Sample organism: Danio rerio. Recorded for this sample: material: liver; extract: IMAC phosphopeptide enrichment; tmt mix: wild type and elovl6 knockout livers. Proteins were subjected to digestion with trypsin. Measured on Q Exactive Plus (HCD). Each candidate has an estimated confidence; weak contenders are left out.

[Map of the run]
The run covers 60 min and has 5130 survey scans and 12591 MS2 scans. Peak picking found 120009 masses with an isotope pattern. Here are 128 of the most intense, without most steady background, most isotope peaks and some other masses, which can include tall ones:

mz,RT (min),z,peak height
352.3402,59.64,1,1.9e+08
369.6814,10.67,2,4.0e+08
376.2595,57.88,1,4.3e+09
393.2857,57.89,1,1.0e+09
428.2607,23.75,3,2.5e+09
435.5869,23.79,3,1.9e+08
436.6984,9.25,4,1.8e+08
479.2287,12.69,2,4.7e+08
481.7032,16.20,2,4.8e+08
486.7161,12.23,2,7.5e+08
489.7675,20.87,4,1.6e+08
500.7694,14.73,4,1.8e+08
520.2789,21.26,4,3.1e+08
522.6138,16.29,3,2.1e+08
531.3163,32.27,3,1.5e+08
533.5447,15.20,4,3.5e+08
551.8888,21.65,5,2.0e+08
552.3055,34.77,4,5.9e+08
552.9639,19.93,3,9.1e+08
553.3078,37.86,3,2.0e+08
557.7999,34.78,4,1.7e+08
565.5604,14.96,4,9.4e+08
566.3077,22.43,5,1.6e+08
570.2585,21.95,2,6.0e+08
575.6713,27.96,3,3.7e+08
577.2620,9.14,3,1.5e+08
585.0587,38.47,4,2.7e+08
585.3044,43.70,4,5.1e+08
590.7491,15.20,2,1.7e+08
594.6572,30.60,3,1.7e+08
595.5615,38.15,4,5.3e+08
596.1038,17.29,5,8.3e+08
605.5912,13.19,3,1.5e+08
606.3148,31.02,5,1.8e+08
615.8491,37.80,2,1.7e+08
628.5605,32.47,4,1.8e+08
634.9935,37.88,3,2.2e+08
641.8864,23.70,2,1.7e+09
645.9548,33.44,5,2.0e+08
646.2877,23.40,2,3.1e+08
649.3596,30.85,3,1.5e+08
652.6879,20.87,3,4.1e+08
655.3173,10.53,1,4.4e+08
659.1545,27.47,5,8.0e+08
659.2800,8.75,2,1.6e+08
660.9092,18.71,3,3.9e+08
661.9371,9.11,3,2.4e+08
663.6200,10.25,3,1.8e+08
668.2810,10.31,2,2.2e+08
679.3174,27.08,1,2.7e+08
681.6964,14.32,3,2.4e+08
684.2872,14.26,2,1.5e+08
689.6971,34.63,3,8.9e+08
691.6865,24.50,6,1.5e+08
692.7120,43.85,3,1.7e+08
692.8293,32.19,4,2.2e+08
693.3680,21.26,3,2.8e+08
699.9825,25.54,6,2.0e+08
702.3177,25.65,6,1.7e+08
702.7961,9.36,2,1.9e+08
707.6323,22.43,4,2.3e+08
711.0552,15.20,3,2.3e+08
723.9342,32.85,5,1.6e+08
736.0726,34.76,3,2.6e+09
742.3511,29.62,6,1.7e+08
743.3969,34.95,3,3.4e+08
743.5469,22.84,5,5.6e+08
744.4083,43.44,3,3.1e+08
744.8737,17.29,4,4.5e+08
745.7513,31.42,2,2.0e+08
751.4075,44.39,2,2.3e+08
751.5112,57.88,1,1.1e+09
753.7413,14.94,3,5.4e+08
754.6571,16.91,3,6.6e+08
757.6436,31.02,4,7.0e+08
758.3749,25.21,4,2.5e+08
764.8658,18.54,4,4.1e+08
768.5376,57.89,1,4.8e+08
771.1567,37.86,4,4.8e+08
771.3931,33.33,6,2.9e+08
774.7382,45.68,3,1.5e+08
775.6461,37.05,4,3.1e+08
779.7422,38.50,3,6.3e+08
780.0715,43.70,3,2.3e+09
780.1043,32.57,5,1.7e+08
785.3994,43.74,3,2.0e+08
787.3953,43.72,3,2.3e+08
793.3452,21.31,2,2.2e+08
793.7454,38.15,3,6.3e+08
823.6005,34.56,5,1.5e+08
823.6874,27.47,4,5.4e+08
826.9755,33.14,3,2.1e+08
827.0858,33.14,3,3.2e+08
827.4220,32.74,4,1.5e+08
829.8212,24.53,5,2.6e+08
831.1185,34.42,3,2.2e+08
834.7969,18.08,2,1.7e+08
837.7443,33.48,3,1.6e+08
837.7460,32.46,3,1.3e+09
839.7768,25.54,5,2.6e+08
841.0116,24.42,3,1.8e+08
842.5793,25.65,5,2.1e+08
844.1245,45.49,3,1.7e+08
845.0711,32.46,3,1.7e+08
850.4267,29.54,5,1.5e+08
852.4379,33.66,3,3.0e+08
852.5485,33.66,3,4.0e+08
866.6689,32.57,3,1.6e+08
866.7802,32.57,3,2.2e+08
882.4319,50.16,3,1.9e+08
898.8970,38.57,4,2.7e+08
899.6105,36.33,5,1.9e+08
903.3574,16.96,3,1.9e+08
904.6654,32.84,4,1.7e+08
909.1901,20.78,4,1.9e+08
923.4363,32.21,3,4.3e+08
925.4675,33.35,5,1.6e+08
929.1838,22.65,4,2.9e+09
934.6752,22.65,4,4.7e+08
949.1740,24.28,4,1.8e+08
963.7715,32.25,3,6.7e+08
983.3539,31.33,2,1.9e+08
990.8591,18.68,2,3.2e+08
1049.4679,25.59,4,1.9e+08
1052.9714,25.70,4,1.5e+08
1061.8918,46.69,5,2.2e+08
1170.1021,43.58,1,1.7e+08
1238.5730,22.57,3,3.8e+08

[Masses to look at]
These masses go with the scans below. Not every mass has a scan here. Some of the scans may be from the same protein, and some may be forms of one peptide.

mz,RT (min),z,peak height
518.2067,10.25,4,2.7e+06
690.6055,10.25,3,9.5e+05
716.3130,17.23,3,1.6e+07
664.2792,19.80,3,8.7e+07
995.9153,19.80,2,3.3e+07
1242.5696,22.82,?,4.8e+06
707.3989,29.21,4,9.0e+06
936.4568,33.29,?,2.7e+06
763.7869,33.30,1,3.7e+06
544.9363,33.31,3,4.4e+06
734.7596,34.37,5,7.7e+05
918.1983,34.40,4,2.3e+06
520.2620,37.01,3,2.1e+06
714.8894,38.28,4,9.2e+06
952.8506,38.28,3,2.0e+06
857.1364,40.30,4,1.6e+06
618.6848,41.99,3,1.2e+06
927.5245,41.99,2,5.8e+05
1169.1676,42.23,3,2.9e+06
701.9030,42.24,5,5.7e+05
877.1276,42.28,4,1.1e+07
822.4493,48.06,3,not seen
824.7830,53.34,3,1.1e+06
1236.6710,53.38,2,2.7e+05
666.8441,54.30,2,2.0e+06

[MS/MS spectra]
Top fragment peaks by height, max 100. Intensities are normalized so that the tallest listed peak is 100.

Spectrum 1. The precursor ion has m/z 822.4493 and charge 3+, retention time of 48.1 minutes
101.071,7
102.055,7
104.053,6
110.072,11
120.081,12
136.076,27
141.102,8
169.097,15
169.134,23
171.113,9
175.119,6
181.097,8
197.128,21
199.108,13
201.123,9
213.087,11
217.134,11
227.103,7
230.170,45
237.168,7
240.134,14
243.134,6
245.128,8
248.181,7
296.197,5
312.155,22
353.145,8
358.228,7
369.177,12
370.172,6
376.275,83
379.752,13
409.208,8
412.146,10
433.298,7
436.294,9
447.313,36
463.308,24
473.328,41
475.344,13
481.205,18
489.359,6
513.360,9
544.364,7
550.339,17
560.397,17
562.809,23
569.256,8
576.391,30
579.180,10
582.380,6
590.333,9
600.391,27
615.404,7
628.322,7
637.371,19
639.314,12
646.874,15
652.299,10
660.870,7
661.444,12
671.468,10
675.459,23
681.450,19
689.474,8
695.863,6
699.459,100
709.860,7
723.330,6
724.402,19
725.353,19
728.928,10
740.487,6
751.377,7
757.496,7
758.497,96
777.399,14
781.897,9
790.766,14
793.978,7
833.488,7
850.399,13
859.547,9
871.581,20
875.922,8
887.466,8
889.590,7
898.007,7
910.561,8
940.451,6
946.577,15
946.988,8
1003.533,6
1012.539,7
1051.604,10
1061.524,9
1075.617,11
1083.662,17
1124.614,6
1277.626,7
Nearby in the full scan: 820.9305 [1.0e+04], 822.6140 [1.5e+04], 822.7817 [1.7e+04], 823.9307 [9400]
Peaks accounted for: 376.275 (y1), 447.313 (y2), 560.397 (y3), 661.444 (y4), 758.497 (y5), 379.752 (y5(2+)), 859.547 (y6), 946.577 (y7), 1075.617 (y8), 513.360 (b3), 600.391 (b4), 699.459 (b5), 1277.626 (b10), 740.487 (y5-H2O), 582.380 (b4-H2O), 681.450 (b5-H2O), 1051.604 (b9-H3PO4), 671.468 (a5), 579.180 (internal PS(ph)GEQ), 101.071 (immonium Q), 102.055 (immonium E), 230.170 (intact tag)
Putative IDs:
  (tmt)-GLLSVPS(ph)GEQLESTPTLAK(tmt) (prob. 99%)
Source protein: A kinase (PRKA) anchor protein 1b isoform X1 (akap1b, A0AC58HB09)

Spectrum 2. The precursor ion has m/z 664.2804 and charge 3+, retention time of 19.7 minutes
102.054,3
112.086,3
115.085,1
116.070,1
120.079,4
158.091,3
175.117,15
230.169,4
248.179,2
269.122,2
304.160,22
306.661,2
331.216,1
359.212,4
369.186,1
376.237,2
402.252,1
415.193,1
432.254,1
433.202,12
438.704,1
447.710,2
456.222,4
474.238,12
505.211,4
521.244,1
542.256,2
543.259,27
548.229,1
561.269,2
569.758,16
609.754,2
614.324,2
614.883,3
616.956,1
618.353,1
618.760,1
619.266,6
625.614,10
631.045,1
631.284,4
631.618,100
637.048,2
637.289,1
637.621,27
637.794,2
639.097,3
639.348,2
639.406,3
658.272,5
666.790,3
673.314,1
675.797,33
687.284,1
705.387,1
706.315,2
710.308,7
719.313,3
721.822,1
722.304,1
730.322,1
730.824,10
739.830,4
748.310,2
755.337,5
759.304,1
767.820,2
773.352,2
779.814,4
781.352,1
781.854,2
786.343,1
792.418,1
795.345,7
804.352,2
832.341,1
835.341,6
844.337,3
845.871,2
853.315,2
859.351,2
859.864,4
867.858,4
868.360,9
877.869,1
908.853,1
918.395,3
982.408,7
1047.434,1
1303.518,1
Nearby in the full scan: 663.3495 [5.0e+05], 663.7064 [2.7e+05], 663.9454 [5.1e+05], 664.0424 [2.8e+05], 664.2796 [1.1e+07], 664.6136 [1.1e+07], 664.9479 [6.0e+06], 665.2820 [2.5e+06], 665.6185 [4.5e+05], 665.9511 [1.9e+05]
Peaks accounted for: 175.117 (y1), 304.160 (y2), 433.202 (y3), 548.229 (y4), 619.266 (y5), 748.310 (y6), 835.341 (y7), 982.408 (y8), 569.758 (y9(2+)), 675.797 (y11(2+)), 359.212 (b1), 474.238 (b2), 853.315 (b5), 505.211 (b6(2+)), 722.304 (b10(2+)), 779.814 (b11(2+)), 844.337 (b12(2+)), 908.853 (b13(2+)), 158.091 (y1-NH3), 415.193 (y3-H2O), 618.760 (y10-NH3(2+)), 666.790 (y11-H2O(2+)), 710.308 (y12-H3PO4(2+)), 767.820 (y13-H3PO4(2+)), 543.259 (b3-H3PO4), 755.337 (b5-H3PO4), 637.794 (b9-H3PO4(2+)), 673.314 (b10-H3PO4(2+)), 730.824 (b11-H3PO4(2+)), 795.345 (b12-H3PO4(2+)), 859.864 (b13-H3PO4(2+)), 331.216 (a1), 631.618 (prec-H3PO4(3+)), 658.272 (prec-H2O(3+)), 369.186 (internal PDR), 102.054 (immonium E), 112.086 (immonium R-NH3), 120.079 (immonium F), 230.169 (intact tag)
Putative IDs:
  (tmt)-EDS(ph)PDRFSEADEER (prob. 99%)
Source protein: Clathrin interactor 1a (clint1a, Q6DRL7)

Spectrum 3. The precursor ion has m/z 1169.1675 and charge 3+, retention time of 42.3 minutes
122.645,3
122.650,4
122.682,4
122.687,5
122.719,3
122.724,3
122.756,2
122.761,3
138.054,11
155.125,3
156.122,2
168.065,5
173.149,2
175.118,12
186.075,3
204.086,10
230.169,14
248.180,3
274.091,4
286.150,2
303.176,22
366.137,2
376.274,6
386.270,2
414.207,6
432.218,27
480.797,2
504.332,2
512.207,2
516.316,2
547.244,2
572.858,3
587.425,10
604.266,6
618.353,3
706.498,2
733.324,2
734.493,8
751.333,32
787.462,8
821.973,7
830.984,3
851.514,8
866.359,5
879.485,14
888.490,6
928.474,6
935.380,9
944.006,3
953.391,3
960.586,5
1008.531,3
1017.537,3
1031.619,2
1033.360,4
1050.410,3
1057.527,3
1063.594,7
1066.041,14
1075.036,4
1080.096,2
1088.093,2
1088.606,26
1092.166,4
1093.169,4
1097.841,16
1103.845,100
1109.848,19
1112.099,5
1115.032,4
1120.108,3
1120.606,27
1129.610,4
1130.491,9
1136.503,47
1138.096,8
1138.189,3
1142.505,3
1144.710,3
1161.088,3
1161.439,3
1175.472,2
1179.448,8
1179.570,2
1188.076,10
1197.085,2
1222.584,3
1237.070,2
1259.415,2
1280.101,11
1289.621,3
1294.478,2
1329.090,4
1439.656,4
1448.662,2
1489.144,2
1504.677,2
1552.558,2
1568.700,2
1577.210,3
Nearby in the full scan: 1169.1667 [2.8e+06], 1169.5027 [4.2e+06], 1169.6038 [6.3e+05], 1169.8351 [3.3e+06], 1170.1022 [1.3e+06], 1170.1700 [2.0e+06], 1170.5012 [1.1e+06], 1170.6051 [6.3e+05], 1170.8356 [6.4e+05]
Peaks accounted for: 175.118 (y1), 303.176 (y2), 432.218 (y3), 547.244 (y4), 604.266 (y5), 751.333 (y6), 866.359 (y7), 1033.360 (y8), 587.425 (b1), 734.493 (b2), 960.586 (b4), 480.797 (b4(2+)), 1031.619 (b5), 516.316 (b5(2+)), 1144.710 (b6), 572.858 (b6(2+)), 787.462 (b9(2+)), 928.474 (b11(2+)), 1115.032 (b14(2+)), 1237.070 (b16(2+)), 286.150 (y2-NH3), 414.207 (y3-H2O), 733.324 (y6-H2O), 935.380 (y8-H3PO4), 1050.410 (y9-H3PO4), 1179.448 (y10-H3PO4), 1259.415 (y10-H2O), 1294.478 (y11-H3PO4), 1552.558 (y13-H3PO4), 821.973 (b10-H3PO4(2+)), 879.485 (b11-H3PO4(2+)), 944.006 (b12-H3PO4(2+)), 1008.531 (b13-H3PO4(2+)), 1066.041 (b14-H3PO4(2+)), 1188.076 (b16-H3PO4(2+)), 1329.090 (b18-H3PO4(2+)), 706.498 (a2), 1136.503 (prec-H3PO4(3+)), 230.169 (intact tag)
Putative IDs:
  (tmt)-K(tmt)FPEALSWRS(ph)DEEDEDS(ph)DFGDEQR (prob. 90%)
  (tmt)-K(tmt)FPEALS(ph)WRSDEEDEDS(ph)DFGDEQR (prob. 10%)
Source protein: Glycerol-3-phosphate acyltransferase 1, mitochondrial (gpam, E7F6M7)

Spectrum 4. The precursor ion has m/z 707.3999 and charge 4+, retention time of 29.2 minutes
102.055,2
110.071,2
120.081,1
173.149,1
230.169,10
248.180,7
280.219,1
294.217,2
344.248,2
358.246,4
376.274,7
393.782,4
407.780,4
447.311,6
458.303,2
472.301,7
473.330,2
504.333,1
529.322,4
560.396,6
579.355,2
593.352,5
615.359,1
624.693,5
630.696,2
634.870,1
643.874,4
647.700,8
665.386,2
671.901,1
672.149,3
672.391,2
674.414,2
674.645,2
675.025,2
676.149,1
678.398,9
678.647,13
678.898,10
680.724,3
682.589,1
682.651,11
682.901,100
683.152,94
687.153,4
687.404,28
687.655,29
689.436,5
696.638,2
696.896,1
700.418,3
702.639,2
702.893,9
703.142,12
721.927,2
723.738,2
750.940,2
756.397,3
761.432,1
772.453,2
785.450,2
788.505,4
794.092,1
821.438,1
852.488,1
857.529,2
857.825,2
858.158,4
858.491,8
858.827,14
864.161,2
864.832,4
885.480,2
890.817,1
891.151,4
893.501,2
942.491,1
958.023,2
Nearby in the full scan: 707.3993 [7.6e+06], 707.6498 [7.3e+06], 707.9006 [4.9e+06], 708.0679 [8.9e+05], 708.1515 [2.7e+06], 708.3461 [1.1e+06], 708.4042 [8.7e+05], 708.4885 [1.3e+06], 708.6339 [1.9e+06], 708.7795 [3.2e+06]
Peaks accounted for: 376.274 (y1), 447.311 (y2), 560.396 (y3), 689.436 (y4), 788.505 (y5), 821.438 (y12(2+)), 942.491 (y14(2+)), 294.217 (b1(2+)), 358.246 (b2(2+)), 407.780 (b3(2+)), 472.301 (b4(2+)), 529.322 (b5(2+)), 593.352 (b6(2+)), 643.874 (b7(2+)), 700.418 (b8(2+)), 750.940 (b9(2+)), 858.491 (b11(2+)), 624.693 (b12(3+)), 756.397 (b15(3+)), 794.092 (b16(3+)), 857.529 (y6-H3PO4), 665.386 (y10-H3PO4(2+)), 721.927 (y11-H3PO4(2+)), 772.453 (y12-H3PO4(2+)), 893.501 (y14-H3PO4(2+)), 958.023 (y15-H3PO4(2+)), 634.870 (b7-H2O(2+)), 785.450 (b10-H2O(2+)), 682.901 (prec-H3PO4(4+)), 702.893 (prec-H2O(4+)), 703.142 (prec-NH3(4+)), 102.055 (immonium E), 230.169 (intact tag), 683.152 (prec-H3PO4(4+) M+1)
Putative IDs:
  (tmt)-K(tmt)QVENQTLTSQRS(ph)VELAK(tmt) (prob. 55%)
  (tmt)-K(tmt)QVENQTLTS(ph)QRSVELAK(tmt) (prob. 40%)
Source protein: A kinase (PRKA) anchor protein 1b isoform X1 (akap1b, A0AC58HB09)

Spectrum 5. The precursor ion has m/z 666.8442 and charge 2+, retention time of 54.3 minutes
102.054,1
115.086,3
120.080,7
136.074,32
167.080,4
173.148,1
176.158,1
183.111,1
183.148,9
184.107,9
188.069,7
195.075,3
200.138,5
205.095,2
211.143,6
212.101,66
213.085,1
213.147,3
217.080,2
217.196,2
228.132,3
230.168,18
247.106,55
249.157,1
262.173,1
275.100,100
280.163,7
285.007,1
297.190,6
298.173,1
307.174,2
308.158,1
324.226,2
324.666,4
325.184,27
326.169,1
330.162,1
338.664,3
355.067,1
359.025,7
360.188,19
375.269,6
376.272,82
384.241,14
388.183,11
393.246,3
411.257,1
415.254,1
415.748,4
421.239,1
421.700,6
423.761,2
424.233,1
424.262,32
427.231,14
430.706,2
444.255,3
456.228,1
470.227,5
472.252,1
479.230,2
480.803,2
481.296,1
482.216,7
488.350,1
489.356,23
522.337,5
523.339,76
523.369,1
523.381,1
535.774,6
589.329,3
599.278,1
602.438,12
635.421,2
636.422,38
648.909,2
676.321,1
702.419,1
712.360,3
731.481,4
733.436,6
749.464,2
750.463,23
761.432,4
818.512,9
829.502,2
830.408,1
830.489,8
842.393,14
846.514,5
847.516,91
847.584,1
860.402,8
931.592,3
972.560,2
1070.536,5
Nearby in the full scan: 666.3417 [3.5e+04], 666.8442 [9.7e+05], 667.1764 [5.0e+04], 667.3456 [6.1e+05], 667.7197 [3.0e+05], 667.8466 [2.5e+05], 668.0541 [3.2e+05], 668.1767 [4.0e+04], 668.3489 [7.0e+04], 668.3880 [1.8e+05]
Peaks accounted for: 376.272 (y1), 523.339 (y2), 636.422 (y3), 750.463 (y4), 847.516 (y5), 424.262 (y5(2+)), 480.803 (y6(2+)), 733.436 (y4-NH3), 830.489 (y5-NH3), 415.748 (y5-NH3(2+)), 275.100 (b2-H3PO4), 355.067 (b2-H2O), 388.183 (b3-H3PO4), 599.278 (b5-H3PO4), 712.360 (b6-H3PO4), 183.148 (internal LP-CO), 184.107 (internal PN-CO), 200.138 (internal NL-CO), 211.143 (internal LP), 212.101 (internal PN), 228.132 (internal NL), 325.184 (internal LPN), 472.252 (internal PNLF), 120.080 (immonium F), 136.074 (immonium Y), 230.168 (intact tag)
Putative IDs:
  (ac)-S(ph)YLPNLFK(tmt) (prob. 99%)
Source protein: Cytosolic non-specific dipeptidase isoform X1 (cndp2, A0AC58HXJ6)

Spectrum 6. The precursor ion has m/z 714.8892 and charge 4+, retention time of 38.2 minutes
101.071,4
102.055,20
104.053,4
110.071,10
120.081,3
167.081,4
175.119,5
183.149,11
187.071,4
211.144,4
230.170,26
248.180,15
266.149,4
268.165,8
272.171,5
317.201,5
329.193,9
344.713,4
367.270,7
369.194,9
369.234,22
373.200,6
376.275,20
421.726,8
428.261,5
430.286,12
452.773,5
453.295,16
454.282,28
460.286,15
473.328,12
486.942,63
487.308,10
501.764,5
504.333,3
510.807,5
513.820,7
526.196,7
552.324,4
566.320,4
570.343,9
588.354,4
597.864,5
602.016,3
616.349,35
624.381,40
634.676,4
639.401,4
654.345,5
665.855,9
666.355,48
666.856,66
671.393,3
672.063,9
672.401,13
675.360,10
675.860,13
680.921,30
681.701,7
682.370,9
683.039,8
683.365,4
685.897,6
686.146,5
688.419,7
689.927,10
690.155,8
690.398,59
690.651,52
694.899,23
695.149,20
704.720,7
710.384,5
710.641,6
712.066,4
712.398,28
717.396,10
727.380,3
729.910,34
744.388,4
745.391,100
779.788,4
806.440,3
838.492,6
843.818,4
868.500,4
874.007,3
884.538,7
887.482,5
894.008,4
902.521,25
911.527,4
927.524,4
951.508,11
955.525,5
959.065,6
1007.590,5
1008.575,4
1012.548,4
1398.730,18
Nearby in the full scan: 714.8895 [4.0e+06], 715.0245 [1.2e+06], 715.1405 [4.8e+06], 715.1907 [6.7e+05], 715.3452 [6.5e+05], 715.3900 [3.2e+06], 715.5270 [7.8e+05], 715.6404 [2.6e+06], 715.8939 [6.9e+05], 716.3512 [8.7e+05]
Peaks accounted for: 175.119 (y1), 272.171 (y2), 329.193 (y3), 428.261 (y4), 624.381 (y6), 729.910 (y11(2+)), 486.942 (y11(3+)), 887.482 (y14(2+)), 951.508 (y16(2+)), 634.676 (y16(3+)), 704.720 (y18(3+)), 317.201 (b1), 430.286 (b2), 487.308 (b3), 616.349 (b4), 745.391 (b5), 955.525 (b7), 1012.548 (b8), 1398.730 (b12), 680.921 (y11-H3PO4(2+)), 838.492 (y14-H3PO4(2+)), 874.007 (y15-H3PO4(2+)), 902.521 (y16-H3PO4(2+)), 959.065 (y17-H3PO4(2+)), 1007.590 (y18-H3PO4(2+)), 727.380 (b5-H2O), 588.354 (a4), 717.396 (a5), 690.398 (prec-H3PO4(4+)), 710.384 (prec-H2O(4+)), 183.149 (internal PL-CO), 187.071 (internal GE), 211.144 (internal PL), 268.165 (internal PLG), 102.055 (immonium E), 230.170 (intact tag), 690.651 (prec-H3PO4(4+) M+1), 710.641 (prec-H2O(4+) M+1)
Putative IDs:
  (tmt)-SLGEEPLGASLDPGRK(tmt)S(ph)PVVGPR (prob. 99%)
Source protein: SH3 and multiple ankyrin repeat domains protein 3 isoform X1 (shank3a, A0AC58HWG2)

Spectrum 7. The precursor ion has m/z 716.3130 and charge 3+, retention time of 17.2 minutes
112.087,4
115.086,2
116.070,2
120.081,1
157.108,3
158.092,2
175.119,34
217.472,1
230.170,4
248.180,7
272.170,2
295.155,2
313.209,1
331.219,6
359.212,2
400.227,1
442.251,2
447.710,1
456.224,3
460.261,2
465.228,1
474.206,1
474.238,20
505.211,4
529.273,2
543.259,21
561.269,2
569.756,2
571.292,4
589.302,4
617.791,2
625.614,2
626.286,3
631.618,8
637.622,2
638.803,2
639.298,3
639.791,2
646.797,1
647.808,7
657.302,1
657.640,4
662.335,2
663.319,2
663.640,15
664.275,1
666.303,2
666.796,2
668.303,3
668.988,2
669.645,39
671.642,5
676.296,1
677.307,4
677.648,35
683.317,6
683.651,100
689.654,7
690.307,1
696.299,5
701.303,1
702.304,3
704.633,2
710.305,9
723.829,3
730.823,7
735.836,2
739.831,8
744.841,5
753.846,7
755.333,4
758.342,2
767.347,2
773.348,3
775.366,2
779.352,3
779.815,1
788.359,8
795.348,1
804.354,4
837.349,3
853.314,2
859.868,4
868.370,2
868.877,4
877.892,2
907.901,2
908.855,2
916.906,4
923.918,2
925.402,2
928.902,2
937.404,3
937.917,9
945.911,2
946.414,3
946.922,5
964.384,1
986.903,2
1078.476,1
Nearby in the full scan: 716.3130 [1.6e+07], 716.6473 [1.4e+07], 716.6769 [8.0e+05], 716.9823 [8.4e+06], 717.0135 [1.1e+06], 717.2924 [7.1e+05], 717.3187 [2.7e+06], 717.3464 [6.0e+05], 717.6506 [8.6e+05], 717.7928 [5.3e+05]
Relative to scan 2, this peptide measures about 156.10 Da heavier. Shared peaks include that scan's b1, b2, b5, b6(2+), b11(2+), b13(2+) and y1. Shifted by that mass, divided by the ion's charge: that scan's y2 to 460.261 (y3 here), y3 to 589.302 (y4 here), y5 to 775.366 (y6 here), y9(2+) to 647.808 (y10(2+) here), y11(2+) to 753.846 (y12(2+) here).
Peaks accounted for: 175.119 (y1), 331.219 (y2), 460.261 (y3), 589.302 (y4), 295.155 (y4(2+)), 775.366 (y6), 569.756 (y9(2+)), 647.808 (y10(2+)), 753.846 (y12(2+)), 837.349 (y13(2+)), 359.212 (b1), 474.238 (b2), 853.314 (b5), 505.211 (b6(2+)), 779.815 (b11(2+)), 908.855 (b13(2+)), 986.903 (b14(2+)), 157.108 (y1-H2O), 158.092 (y1-NH3), 313.209 (y2-H2O), 442.251 (y3-H2O), 571.292 (y4-H2O), 758.342 (y6-NH3), 638.803 (y10-H2O(2+)), 639.298 (y10-NH3(2+)), 744.841 (y12-H2O(2+)), 788.359 (y13-H3PO4(2+)), 456.224 (b2-H2O), 543.259 (b3-H3PO4), 755.333 (b5-H3PO4), 730.823 (b11-H3PO4(2+)), 795.348 (b12-H3PO4(2+)), 859.868 (b13-H3PO4(2+)), 937.917 (b14-H3PO4(2+)), 683.651 (prec-H3PO4(3+)), 710.305 (prec-H2O(3+)), 112.087 (immonium R-NH3), 120.081 (immonium F), 230.170 (intact tag)
Putative IDs:
  (tmt)-EDS(ph)PDRFSEADEERR (prob. 90%)
  (tmt)-EDSPDRFS(ph)EADEERR (prob. 5%)
Source protein: Clathrin interactor 1a (clint1a, Q6DRL7)

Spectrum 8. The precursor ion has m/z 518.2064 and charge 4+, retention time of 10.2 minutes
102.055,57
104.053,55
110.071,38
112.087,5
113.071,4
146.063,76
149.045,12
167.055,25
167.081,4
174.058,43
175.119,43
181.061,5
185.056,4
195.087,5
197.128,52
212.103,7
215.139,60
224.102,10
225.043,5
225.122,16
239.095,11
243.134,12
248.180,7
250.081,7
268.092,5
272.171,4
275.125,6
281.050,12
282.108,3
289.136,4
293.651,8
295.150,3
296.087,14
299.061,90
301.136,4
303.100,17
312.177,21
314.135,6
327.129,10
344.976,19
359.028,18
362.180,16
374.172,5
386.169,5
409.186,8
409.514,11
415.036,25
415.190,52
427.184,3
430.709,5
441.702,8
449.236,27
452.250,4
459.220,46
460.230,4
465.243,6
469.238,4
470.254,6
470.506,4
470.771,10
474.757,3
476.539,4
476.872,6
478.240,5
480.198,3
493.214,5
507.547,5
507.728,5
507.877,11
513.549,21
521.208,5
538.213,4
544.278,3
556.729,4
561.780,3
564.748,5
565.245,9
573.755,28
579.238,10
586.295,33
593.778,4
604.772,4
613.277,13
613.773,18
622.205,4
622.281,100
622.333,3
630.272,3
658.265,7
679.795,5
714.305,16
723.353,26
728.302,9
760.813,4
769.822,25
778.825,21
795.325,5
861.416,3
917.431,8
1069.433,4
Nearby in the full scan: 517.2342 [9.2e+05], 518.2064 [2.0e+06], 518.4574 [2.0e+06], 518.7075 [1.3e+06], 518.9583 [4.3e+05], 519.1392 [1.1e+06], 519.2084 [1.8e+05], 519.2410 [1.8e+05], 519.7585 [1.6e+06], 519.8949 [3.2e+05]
Peaks accounted for: 175.119 (y1), 312.177 (y2), 449.236 (y3), 225.122 (y3(2+)), 586.295 (y4), 293.651 (y4(2+)), 723.353 (y5), 362.180 (y5(2+)), 430.709 (y6(2+)), 917.431 (y7), 459.220 (y7(2+)), 573.755 (y9(2+)), 622.281 (y10(2+)), 415.190 (y10(3+)), 679.795 (y11(2+)), 174.058 (b1), 303.100 (b2), 295.150 (y2-NH3), 507.728 (y8-H2O(2+)), 564.748 (y9-H2O(2+)), 565.245 (y9-NH3(2+)), 613.277 (y10-H2O(2+)), 613.773 (y10-NH3(2+)), 714.305 (y12-H3PO4(2+)), 778.825 (y13-H3PO4(2+)), 146.063 (a1), 195.087 (internal GH), 212.103 (internal PN), 215.139 (internal EI-CO), 243.134 (internal EI), 275.125 (internal HH), 327.129 (internal DPN), 521.208 (internal PNDGH), 658.265 (internal PNDGHH), 102.055 (immonium E), 104.053 (immonium M), 110.071 (immonium H), 112.087 (immonium R-NH3)
Putative IDs:
  (ac)-MEIES(ph)DPNDGHHHHHR (prob. 99%)
Source protein: ethanolamine kinase (zgc:158549, Q5BLF5)

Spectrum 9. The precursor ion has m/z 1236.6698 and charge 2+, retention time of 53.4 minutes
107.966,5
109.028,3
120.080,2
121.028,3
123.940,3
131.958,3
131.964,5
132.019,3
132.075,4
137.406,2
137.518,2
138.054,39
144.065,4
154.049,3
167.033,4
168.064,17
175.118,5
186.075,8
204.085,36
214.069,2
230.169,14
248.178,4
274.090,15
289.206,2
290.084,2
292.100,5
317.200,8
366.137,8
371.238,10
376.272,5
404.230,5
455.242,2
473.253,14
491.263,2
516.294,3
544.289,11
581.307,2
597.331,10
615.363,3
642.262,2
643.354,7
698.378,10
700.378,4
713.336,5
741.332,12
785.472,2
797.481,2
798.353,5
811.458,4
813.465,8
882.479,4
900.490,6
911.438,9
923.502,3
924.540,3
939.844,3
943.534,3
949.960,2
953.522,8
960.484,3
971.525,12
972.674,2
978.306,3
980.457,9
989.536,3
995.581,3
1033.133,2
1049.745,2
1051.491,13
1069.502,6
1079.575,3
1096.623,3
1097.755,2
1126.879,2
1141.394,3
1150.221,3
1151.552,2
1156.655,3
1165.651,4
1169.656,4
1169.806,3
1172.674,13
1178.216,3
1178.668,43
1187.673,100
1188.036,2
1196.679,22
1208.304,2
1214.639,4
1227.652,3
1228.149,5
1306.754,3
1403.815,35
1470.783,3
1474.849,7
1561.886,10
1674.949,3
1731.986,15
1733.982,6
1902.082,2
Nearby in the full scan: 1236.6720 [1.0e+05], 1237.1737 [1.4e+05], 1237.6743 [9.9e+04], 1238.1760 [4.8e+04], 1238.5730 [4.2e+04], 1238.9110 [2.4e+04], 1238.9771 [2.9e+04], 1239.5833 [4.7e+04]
Peaks accounted for: 175.118 (y1), 371.238 (y3), 597.331 (y5), 698.378 (y6), 811.458 (y7), 924.540 (y8), 995.581 (y9), 1096.623 (y10), 1306.754 (y12), 1403.815 (y13), 1474.849 (y14), 1561.886 (y15), 1674.949 (y16), 1731.986 (y17), 1902.082 (y19), 317.200 (b1), 404.230 (b2), 642.262 (b4), 741.332 (b5), 798.353 (b6), 911.438 (b7), 1069.502 (b9), 473.253 (b3-H3PO4), 544.289 (b4-H3PO4), 643.354 (b5-H3PO4), 700.378 (b6-H3PO4), 813.465 (b7-H3PO4), 900.490 (b8-H3PO4), 980.457 (b8-H2O), 971.525 (b9-H3PO4), 1051.491 (b9-H2O), 289.206 (a1), 713.336 (a5), 1187.673 (prec-H3PO4(2+)), 1227.652 (prec-H2O(2+)), 1228.149 (prec-NH3(2+)), 230.169 (intact tag)
Putative IDs:
  (tmt)-SSS(ph)AVGLSAPPLTALITPEPVR (prob. 98%)
Source protein: Transmembrane protein 39A (tmem39a, Q6PH58)

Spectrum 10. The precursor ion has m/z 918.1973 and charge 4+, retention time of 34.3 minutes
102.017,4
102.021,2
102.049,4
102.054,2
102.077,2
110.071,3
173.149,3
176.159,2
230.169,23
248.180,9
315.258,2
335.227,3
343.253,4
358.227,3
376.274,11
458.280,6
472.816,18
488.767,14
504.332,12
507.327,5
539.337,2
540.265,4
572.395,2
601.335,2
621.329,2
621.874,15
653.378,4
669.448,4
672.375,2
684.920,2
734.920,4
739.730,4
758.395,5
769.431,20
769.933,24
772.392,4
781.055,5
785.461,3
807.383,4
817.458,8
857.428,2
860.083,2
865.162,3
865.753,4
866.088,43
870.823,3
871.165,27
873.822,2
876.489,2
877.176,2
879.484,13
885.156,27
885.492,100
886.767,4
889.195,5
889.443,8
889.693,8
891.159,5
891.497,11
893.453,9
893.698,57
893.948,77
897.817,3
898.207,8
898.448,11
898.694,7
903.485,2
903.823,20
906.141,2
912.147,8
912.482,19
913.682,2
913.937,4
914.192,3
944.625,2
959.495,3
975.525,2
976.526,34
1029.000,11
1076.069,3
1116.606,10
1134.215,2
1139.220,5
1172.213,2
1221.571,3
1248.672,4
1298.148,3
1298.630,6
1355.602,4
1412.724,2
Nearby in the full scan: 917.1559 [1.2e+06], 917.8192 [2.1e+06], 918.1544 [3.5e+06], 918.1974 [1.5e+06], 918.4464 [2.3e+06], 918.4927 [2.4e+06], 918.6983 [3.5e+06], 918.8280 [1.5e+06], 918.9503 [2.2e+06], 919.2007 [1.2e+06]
Peaks accounted for: 376.274 (y1), 539.337 (y2), 653.378 (y3), 976.526 (y6), 488.767 (y6(2+)), 807.383 (y11(2+)), 772.392 (y15(3+)), 358.227 (b1), 1355.602 (b10), 1029.000 (b14(2+)), 781.055 (b17(3+)), 959.495 (y6-NH3), 758.395 (y11-H3PO4(2+)), 1298.630 (b19-H3PO4(2+)), 893.698 (prec-H3PO4(4+)), 913.682 (prec-H2O(4+)), 913.937 (prec-NH3(4+)), 102.054 (immonium E), 230.169 (intact tag), 893.948 (prec-H3PO4(4+) M+1), 914.192 (prec-NH3(4+) M+1)
Putative IDs:
  (tmt)-QC(cam)YGNLTSSDK(tmt)QTDAGRWS(ph)PPENYK(tmt) (prob. 90%)
Source protein: Abscission/NoCut checkpoint regulator (zfyve19, Q6DH17)

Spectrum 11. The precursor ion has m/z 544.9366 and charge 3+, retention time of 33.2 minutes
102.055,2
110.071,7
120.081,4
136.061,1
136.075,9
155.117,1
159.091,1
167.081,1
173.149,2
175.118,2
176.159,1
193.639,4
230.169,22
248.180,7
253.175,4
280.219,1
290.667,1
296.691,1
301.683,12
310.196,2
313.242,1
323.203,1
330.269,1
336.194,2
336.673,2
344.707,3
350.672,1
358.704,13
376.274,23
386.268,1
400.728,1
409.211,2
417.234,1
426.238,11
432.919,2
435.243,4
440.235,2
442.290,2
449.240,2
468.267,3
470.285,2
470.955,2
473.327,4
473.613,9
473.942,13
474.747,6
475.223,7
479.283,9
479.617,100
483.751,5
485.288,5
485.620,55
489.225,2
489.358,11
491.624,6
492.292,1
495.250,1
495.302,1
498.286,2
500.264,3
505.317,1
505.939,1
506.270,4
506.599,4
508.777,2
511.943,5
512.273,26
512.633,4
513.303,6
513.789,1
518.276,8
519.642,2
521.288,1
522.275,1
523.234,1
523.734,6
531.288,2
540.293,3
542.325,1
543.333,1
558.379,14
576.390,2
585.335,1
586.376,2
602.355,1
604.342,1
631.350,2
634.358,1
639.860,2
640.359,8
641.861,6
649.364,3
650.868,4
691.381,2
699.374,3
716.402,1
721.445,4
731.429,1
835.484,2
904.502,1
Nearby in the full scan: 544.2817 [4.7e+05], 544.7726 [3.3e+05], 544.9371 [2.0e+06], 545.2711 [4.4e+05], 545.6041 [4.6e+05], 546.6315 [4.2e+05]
Peaks accounted for: 376.274 (y1), 489.358 (y2), 386.268 (b1), 193.639 (b1(2+)), 350.672 (b3(2+)), 489.225 (b5(2+)), 558.379 (y3-H3PO4), 721.445 (y4-H3PO4), 835.484 (y5-H3PO4), 602.355 (b3-H3PO4), 301.683 (b3-H3PO4(2+)), 716.402 (b4-H3PO4), 358.704 (b4-H3PO4(2+)), 440.235 (b5-H3PO4(2+)), 523.734 (b6-H3PO4(2+)), 512.273 (prec-H3PO4(3+)), 120.081 (immonium F), 136.075 (immonium Y), 230.169 (intact tag)
Putative IDs:
  (tmt)-RFS(ph)NYS(ph)LK(tmt) (prob. 99%)
Source protein: Rho guanine nucleotide exchange factor 5 isoform X1 (arhgef15b, A0A8M3BE83)

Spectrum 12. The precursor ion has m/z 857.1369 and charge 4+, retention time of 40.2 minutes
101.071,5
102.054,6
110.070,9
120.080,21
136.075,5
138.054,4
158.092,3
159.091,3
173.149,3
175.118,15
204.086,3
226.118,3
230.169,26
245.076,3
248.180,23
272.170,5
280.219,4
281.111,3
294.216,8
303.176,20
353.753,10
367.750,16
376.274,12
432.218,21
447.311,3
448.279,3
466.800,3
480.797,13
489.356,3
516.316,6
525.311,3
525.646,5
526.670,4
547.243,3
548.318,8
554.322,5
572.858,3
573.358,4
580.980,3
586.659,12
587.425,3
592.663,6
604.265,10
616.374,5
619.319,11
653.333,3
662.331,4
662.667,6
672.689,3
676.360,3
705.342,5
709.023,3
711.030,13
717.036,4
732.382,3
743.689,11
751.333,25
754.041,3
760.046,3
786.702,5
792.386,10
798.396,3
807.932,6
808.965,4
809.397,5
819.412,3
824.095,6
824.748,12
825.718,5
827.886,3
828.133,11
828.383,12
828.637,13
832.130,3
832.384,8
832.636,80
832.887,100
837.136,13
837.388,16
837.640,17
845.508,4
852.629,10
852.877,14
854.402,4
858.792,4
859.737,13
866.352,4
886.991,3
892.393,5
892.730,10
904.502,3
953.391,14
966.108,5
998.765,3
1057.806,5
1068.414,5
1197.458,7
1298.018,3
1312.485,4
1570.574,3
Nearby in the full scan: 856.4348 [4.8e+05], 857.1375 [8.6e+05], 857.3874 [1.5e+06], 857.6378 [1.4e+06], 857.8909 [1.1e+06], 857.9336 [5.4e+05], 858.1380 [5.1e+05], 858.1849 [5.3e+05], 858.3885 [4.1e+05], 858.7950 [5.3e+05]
Relative to scan 3, the neutral mass is about 79.96 Da lighter. Recurring here: scan 3's b6(2+), y1, y2, y3, y4, y5, y6 and y7. Shifted by that mass: that scan's y8 to 953.391.
Peaks accounted for: 175.118 (y1), 303.176 (y2), 432.218 (y3), 547.243 (y4), 604.265 (y5), 751.333 (y6), 866.352 (y7), 953.391 (y8), 1068.414 (y9), 1197.458 (y10), 1312.485 (y11), 1570.574 (y13), 587.425 (b1), 294.216 (b1(2+)), 367.750 (b2(2+)), 480.797 (b4(2+)), 516.316 (b5(2+)), 572.858 (b6(2+)), 616.374 (b7(2+)), 525.311 (b9(3+)), 580.980 (b10(3+)), 619.319 (b11(3+)), 662.331 (b12(3+)), 705.342 (b13(3+)), 743.689 (b14(3+)), 786.702 (b15(3+)), 892.393 (b18(3+)), 998.765 (b21(3+)), 158.092 (y1-NH3), 832.636 (prec-H3PO4(4+)), 852.629 (prec-H2O(4+)), 852.877 (prec-NH3(4+)), 245.076 (internal DE), 101.071 (immonium Q), 102.054 (immonium E), 120.080 (immonium F), 159.091 (immonium W), 230.169 (intact tag), 525.646 (b9(3+) M+1), 573.358 (b6(2+) M+1), 662.667 (b12(3+) M+1), 832.887 (prec-H3PO4(4+) M+1), 892.730 (b18(3+) M+1)
Putative IDs:
  (tmt)-K(tmt)FPEALSWRS(ph)DEEDEDSDFGDEQR (prob. 90%)
  (tmt)-K(tmt)FPEALS(ph)WRSDEEDEDSDFGDEQR (prob. 10%)
Source protein: Glycerol-3-phosphate acyltransferase 1, mitochondrial (gpam, E7F6M7)

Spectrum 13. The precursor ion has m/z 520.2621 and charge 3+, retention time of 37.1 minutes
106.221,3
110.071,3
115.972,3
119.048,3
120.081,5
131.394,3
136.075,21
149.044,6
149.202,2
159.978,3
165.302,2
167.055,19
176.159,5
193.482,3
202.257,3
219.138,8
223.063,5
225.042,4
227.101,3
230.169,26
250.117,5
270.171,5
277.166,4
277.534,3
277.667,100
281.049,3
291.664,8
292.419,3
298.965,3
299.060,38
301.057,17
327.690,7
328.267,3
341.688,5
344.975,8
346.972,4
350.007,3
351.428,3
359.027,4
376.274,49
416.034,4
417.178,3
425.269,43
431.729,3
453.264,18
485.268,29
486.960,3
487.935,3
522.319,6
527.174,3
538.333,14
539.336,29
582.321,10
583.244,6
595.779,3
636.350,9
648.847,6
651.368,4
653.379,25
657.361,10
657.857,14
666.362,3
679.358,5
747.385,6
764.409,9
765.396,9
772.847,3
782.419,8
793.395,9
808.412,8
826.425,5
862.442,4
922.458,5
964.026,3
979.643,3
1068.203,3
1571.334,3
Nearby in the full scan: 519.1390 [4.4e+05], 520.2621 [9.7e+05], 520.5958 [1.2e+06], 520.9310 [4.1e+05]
Compared with scan 10, this peptide measures about 2111.00 Da lighter. Recurring here: that scan's y1, y2 and y3.
Peaks accounted for: 376.274 (y1), 539.336 (y2), 270.171 (y2(2+)), 653.379 (y3), 782.419 (y4), 583.244 (b2), 636.350 (y3-NH3), 764.409 (y4-H2O), 765.396 (y4-NH3), 862.442 (y5-NH3), 431.729 (y5-NH3(2+)), 485.268 (b2-H3PO4), 582.321 (b3-H3PO4), 808.412 (b5-H3PO4), 922.458 (b6-H3PO4), 136.075 (immonium Y), 230.169 (intact tag)
Putative IDs:
  (tmt)-WS(ph)PPENYK(tmt) (prob. 99%)
Source protein: Abscission/NoCut checkpoint regulator (zfyve19, Q6DH17)

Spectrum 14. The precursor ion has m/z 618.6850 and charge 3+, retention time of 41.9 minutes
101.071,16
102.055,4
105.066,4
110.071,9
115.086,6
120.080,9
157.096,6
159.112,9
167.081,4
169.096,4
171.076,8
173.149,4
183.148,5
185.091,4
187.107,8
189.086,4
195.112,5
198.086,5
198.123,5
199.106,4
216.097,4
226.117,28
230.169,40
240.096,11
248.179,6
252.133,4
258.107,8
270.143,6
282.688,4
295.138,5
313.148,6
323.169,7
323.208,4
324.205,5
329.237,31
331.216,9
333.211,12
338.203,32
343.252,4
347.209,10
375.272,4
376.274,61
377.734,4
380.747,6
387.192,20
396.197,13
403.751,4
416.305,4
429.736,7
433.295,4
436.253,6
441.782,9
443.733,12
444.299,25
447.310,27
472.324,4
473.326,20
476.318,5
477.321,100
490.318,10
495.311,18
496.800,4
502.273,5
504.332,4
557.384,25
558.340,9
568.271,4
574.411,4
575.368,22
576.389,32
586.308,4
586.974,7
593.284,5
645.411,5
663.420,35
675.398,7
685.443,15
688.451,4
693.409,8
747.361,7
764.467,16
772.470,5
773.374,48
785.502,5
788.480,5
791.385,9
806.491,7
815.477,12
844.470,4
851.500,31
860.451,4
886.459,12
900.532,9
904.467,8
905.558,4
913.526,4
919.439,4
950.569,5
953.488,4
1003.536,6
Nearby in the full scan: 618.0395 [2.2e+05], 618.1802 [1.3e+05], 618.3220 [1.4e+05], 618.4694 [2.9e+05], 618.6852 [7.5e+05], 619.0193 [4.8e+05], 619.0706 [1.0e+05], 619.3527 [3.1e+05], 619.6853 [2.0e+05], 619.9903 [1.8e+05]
Peaks accounted for: 376.274 (y1), 477.321 (y2), 576.389 (y3), 663.420 (y4), 764.467 (y5), 851.500 (y6), 950.569 (y7), 329.237 (b1), 593.284 (b3), 791.385 (b5), 904.467 (b6), 1003.536 (b7), 645.411 (y4-H2O), 323.208 (y4-H2O(2+)), 495.311 (b3-H3PO4), 693.409 (b5-H3PO4), 773.374 (b5-H2O), 806.491 (b6-H3PO4), 886.459 (b6-H2O), 905.558 (b7-H3PO4), 230.169 (intact tag)
Putative IDs:
  (tmt)-VPS(ph)PTLVSTSVTK(tmt) (prob. 99%)
Source protein: Supervillin a isoform 1 (svila, A0AB13ABN4)

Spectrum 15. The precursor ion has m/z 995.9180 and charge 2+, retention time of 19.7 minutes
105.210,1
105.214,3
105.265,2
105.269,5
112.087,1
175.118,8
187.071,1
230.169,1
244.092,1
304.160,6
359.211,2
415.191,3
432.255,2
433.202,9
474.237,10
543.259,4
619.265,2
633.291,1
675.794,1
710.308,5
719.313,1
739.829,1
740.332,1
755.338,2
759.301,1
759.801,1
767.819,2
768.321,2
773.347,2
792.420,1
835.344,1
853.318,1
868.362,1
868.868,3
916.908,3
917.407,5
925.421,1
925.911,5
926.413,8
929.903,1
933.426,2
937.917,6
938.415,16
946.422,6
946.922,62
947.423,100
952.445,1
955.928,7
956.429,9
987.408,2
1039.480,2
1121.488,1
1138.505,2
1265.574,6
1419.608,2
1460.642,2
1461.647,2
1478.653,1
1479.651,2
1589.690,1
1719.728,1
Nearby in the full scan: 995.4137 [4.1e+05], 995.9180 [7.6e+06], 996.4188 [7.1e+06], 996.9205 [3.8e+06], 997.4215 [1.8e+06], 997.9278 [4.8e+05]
The same neutral mass as scan 2, in a different charge state and at about the same time. The peaks in common include scan 2's b2, b5, y1, y2, y3, y5, y7 and y11(2+).
Peaks accounted for: 175.118 (y1), 304.160 (y2), 433.202 (y3), 619.265 (y5), 835.344 (y7), 1138.505 (y9), 675.794 (y11(2+)), 759.301 (y12(2+)), 359.211 (b1), 474.237 (b2), 853.318 (b5), 415.191 (y3-H2O), 1121.488 (y9-NH3), 1419.608 (y12-H3PO4), 710.308 (y12-H3PO4(2+)), 767.819 (y13-H3PO4(2+)), 543.259 (b3-H3PO4), 755.338 (b5-H3PO4), 1460.642 (b11-H3PO4), 1589.690 (b12-H3PO4), 946.922 (prec-H3PO4(2+)), 112.087 (immonium R-NH3), 230.169 (intact tag), 759.801 (y12(2+) M+1), 768.321 (y13-H3PO4(2+) M+1), 947.423 (prec-H3PO4(2+) M+1), 1461.647 (b11-H3PO4 M+1)
Putative IDs:
  (tmt)-EDS(ph)PDRFSEADEER (prob. 99%)
Source protein: Clathrin interactor 1a (clint1a, Q6DRL7)

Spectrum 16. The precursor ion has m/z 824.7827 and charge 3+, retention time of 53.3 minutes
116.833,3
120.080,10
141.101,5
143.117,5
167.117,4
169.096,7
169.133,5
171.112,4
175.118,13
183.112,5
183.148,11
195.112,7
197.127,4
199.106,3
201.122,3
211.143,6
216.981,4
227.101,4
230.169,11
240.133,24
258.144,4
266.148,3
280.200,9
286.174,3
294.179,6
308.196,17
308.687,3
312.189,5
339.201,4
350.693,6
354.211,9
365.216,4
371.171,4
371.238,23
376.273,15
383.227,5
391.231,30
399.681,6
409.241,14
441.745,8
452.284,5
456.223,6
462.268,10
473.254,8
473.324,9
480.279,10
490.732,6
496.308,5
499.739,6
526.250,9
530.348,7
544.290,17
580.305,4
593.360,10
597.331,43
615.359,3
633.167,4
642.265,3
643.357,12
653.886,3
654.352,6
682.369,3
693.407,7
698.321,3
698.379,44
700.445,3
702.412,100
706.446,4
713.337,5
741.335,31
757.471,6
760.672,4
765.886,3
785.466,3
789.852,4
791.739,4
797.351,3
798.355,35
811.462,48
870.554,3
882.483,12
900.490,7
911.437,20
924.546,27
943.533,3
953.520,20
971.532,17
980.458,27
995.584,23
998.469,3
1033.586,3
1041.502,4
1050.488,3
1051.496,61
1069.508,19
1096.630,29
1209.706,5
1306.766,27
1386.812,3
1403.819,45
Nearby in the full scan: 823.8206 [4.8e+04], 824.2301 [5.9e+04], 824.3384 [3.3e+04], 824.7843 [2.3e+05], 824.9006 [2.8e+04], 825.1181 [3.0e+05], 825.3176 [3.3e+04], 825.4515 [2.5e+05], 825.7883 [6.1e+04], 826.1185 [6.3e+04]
Peaks accounted for: 175.118 (y1), 371.238 (y3), 597.331 (y5), 698.379 (y6), 811.462 (y7), 924.546 (y8), 995.584 (y9), 1096.630 (y10), 1209.706 (y11), 1306.766 (y12), 653.886 (y12(2+)), 1403.819 (y13), 702.412 (y13(2+)), 642.265 (b4), 741.335 (b5), 798.355 (b6), 911.437 (b7), 998.469 (b8), 1069.508 (b9), 354.211 (y3-NH3), 580.305 (y5-NH3), 693.407 (y13-H2O(2+)), 473.254 (b3-H3PO4), 544.290 (b4-H3PO4), 643.357 (b5-H3PO4), 900.490 (b8-H3PO4), 980.458 (b8-H2O), 971.532 (b9-H3PO4), 1051.496 (b9-H2O), 713.337 (a5), 141.101 (internal AP-CO), 143.117 (internal AV-CO), 167.117 (internal PP-CO), 169.096 (internal AP), 169.133 (internal PV-CO), 171.112 (internal AV), 183.112 (internal LS-H2O), 183.148 (internal PL-CO), 195.112 (internal PP), 197.127 (internal PV), 199.106 (internal TP), 201.122 (internal LS), 211.143 (internal PL), 227.101 (internal PE), 240.133 (internal GLS-H2O), 258.144 (internal GLS), 266.148 (internal APP), 286.174 (internal LTA), 294.179 (internal PLT-H2O), 308.196 (internal PPL), 312.189 (internal PLT), 383.227 (internal PLTA), 409.241 (internal PPLT), 480.279 (internal PPLTA), 496.308 (internal PLTAL), 593.360 (internal PPLTAL), 230.169 (intact tag)
Putative IDs:
  (tmt)-SSS(ph)AVGLSAPPLTALITPEPVR (prob. 50%)
  (tmt)-SS(ph)SAVGLSAPPLTALITPEPVR (prob. 30%)
  (tmt)-S(ph)SSAVGLSAPPLTALITPEPVR (prob. 15%)
Source protein: Transmembrane protein 39A (tmem39a, Q6PH58)

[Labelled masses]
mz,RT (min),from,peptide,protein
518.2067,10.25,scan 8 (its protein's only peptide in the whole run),(ac)-MEIES(ph)DPNDGHHHHHR,ethanolamine kinase (Q5BLF5) (rests on one peptide)
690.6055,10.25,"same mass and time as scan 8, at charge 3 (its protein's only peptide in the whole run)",(ac)-MEIES(ph)DPNDGHHHHHR,ethanolamine kinase (Q5BLF5) (rests on one peptide)
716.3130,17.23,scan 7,(tmt)-EDS(ph)PDRFSEADEERR (site uncertain),clint1a
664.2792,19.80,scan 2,(tmt)-EDS(ph)PDRFSEADEER,clint1a
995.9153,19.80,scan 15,(tmt)-EDS(ph)PDRFSEADEER,clint1a
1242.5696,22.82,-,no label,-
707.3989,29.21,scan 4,(tmt)-K(tmt)QVENQTLTSQRS(ph)VELAK(tmt) (site uncertain),akap1b
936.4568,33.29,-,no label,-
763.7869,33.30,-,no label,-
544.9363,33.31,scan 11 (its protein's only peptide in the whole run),(tmt)-RFS(ph)NYS(ph)LK(tmt),arhgef15b (rests on one peptide)
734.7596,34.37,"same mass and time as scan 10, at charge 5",(tmt)-QC(cam)YGNLTSSDK(tmt)QTDAGRWS(ph)PPENYK(tmt),zfyve19
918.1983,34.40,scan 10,(tmt)-QC(cam)YGNLTSSDK(tmt)QTDAGRWS(ph)PPENYK(tmt),zfyve19
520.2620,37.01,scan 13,(tmt)-WS(ph)PPENYK(tmt),zfyve19
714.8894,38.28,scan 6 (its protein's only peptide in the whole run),(tmt)-SLGEEPLGASLDPGRK(tmt)S(ph)PVVGPR,shank3a (rests on one peptide)
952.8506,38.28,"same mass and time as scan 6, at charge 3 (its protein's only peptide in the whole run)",(tmt)-SLGEEPLGASLDPGRK(tmt)S(ph)PVVGPR,shank3a (rests on one peptide)
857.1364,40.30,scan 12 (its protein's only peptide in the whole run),(tmt)-K(tmt)FPEALSWRS(ph)DEEDEDSDFGDEQR (site uncertain),gpam (rests on one peptide)
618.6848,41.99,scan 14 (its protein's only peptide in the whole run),(tmt)-VPS(ph)PTLVSTSVTK(tmt),svila (rests on one peptide)
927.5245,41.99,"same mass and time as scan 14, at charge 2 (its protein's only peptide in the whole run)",(tmt)-VPS(ph)PTLVSTSVTK(tmt),svila (rests on one peptide)
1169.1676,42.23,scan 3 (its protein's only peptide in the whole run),(tmt)-K(tmt)FPEALSWRS(ph)DEEDEDS(ph)DFGDEQR (site uncertain),gpam (rests on one peptide)
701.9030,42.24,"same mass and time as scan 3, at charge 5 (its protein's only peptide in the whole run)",(tmt)-K(tmt)FPEALSWRS(ph)DEEDEDS(ph)DFGDEQR (site uncertain),gpam (rests on one peptide)
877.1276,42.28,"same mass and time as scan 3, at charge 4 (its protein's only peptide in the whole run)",(tmt)-K(tmt)FPEALSWRS(ph)DEEDEDS(ph)DFGDEQR (site uncertain),gpam (rests on one peptide)
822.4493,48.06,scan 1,(tmt)-GLLSVPS(ph)GEQLESTPTLAK(tmt),akap1b
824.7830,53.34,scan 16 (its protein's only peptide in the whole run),(tmt)-SSS(ph)AVGLSAPPLTALITPEPVR (site uncertain),tmem39a (rests on one peptide)
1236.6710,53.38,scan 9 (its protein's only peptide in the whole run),(tmt)-SSS(ph)AVGLSAPPLTALITPEPVR,tmem39a (rests on one peptide)
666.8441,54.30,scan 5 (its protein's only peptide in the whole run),(ac)-S(ph)YLPNLFK(tmt),cndp2 (rests on one peptide)

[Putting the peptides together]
- Scans 1 and 4: 2 peptides of A kinase (PRKA) anchor protein 1b isoform X1 (akap1b, A0AC58HB09). These scans cover residues 183-200 and 383-401 of its 886 residues.
- Scans 2, 7 and 15: 2 peptides of Clathrin interactor 1a (clint1a, Q6DRL7). These scans cover residues 227-241 of its 633 residues.
- Scans 10 and 13: 2 peptides of Abscission/NoCut checkpoint regulator (zfyve19, Q6DH17). These scans cover residues 52-76 of its 431 residues.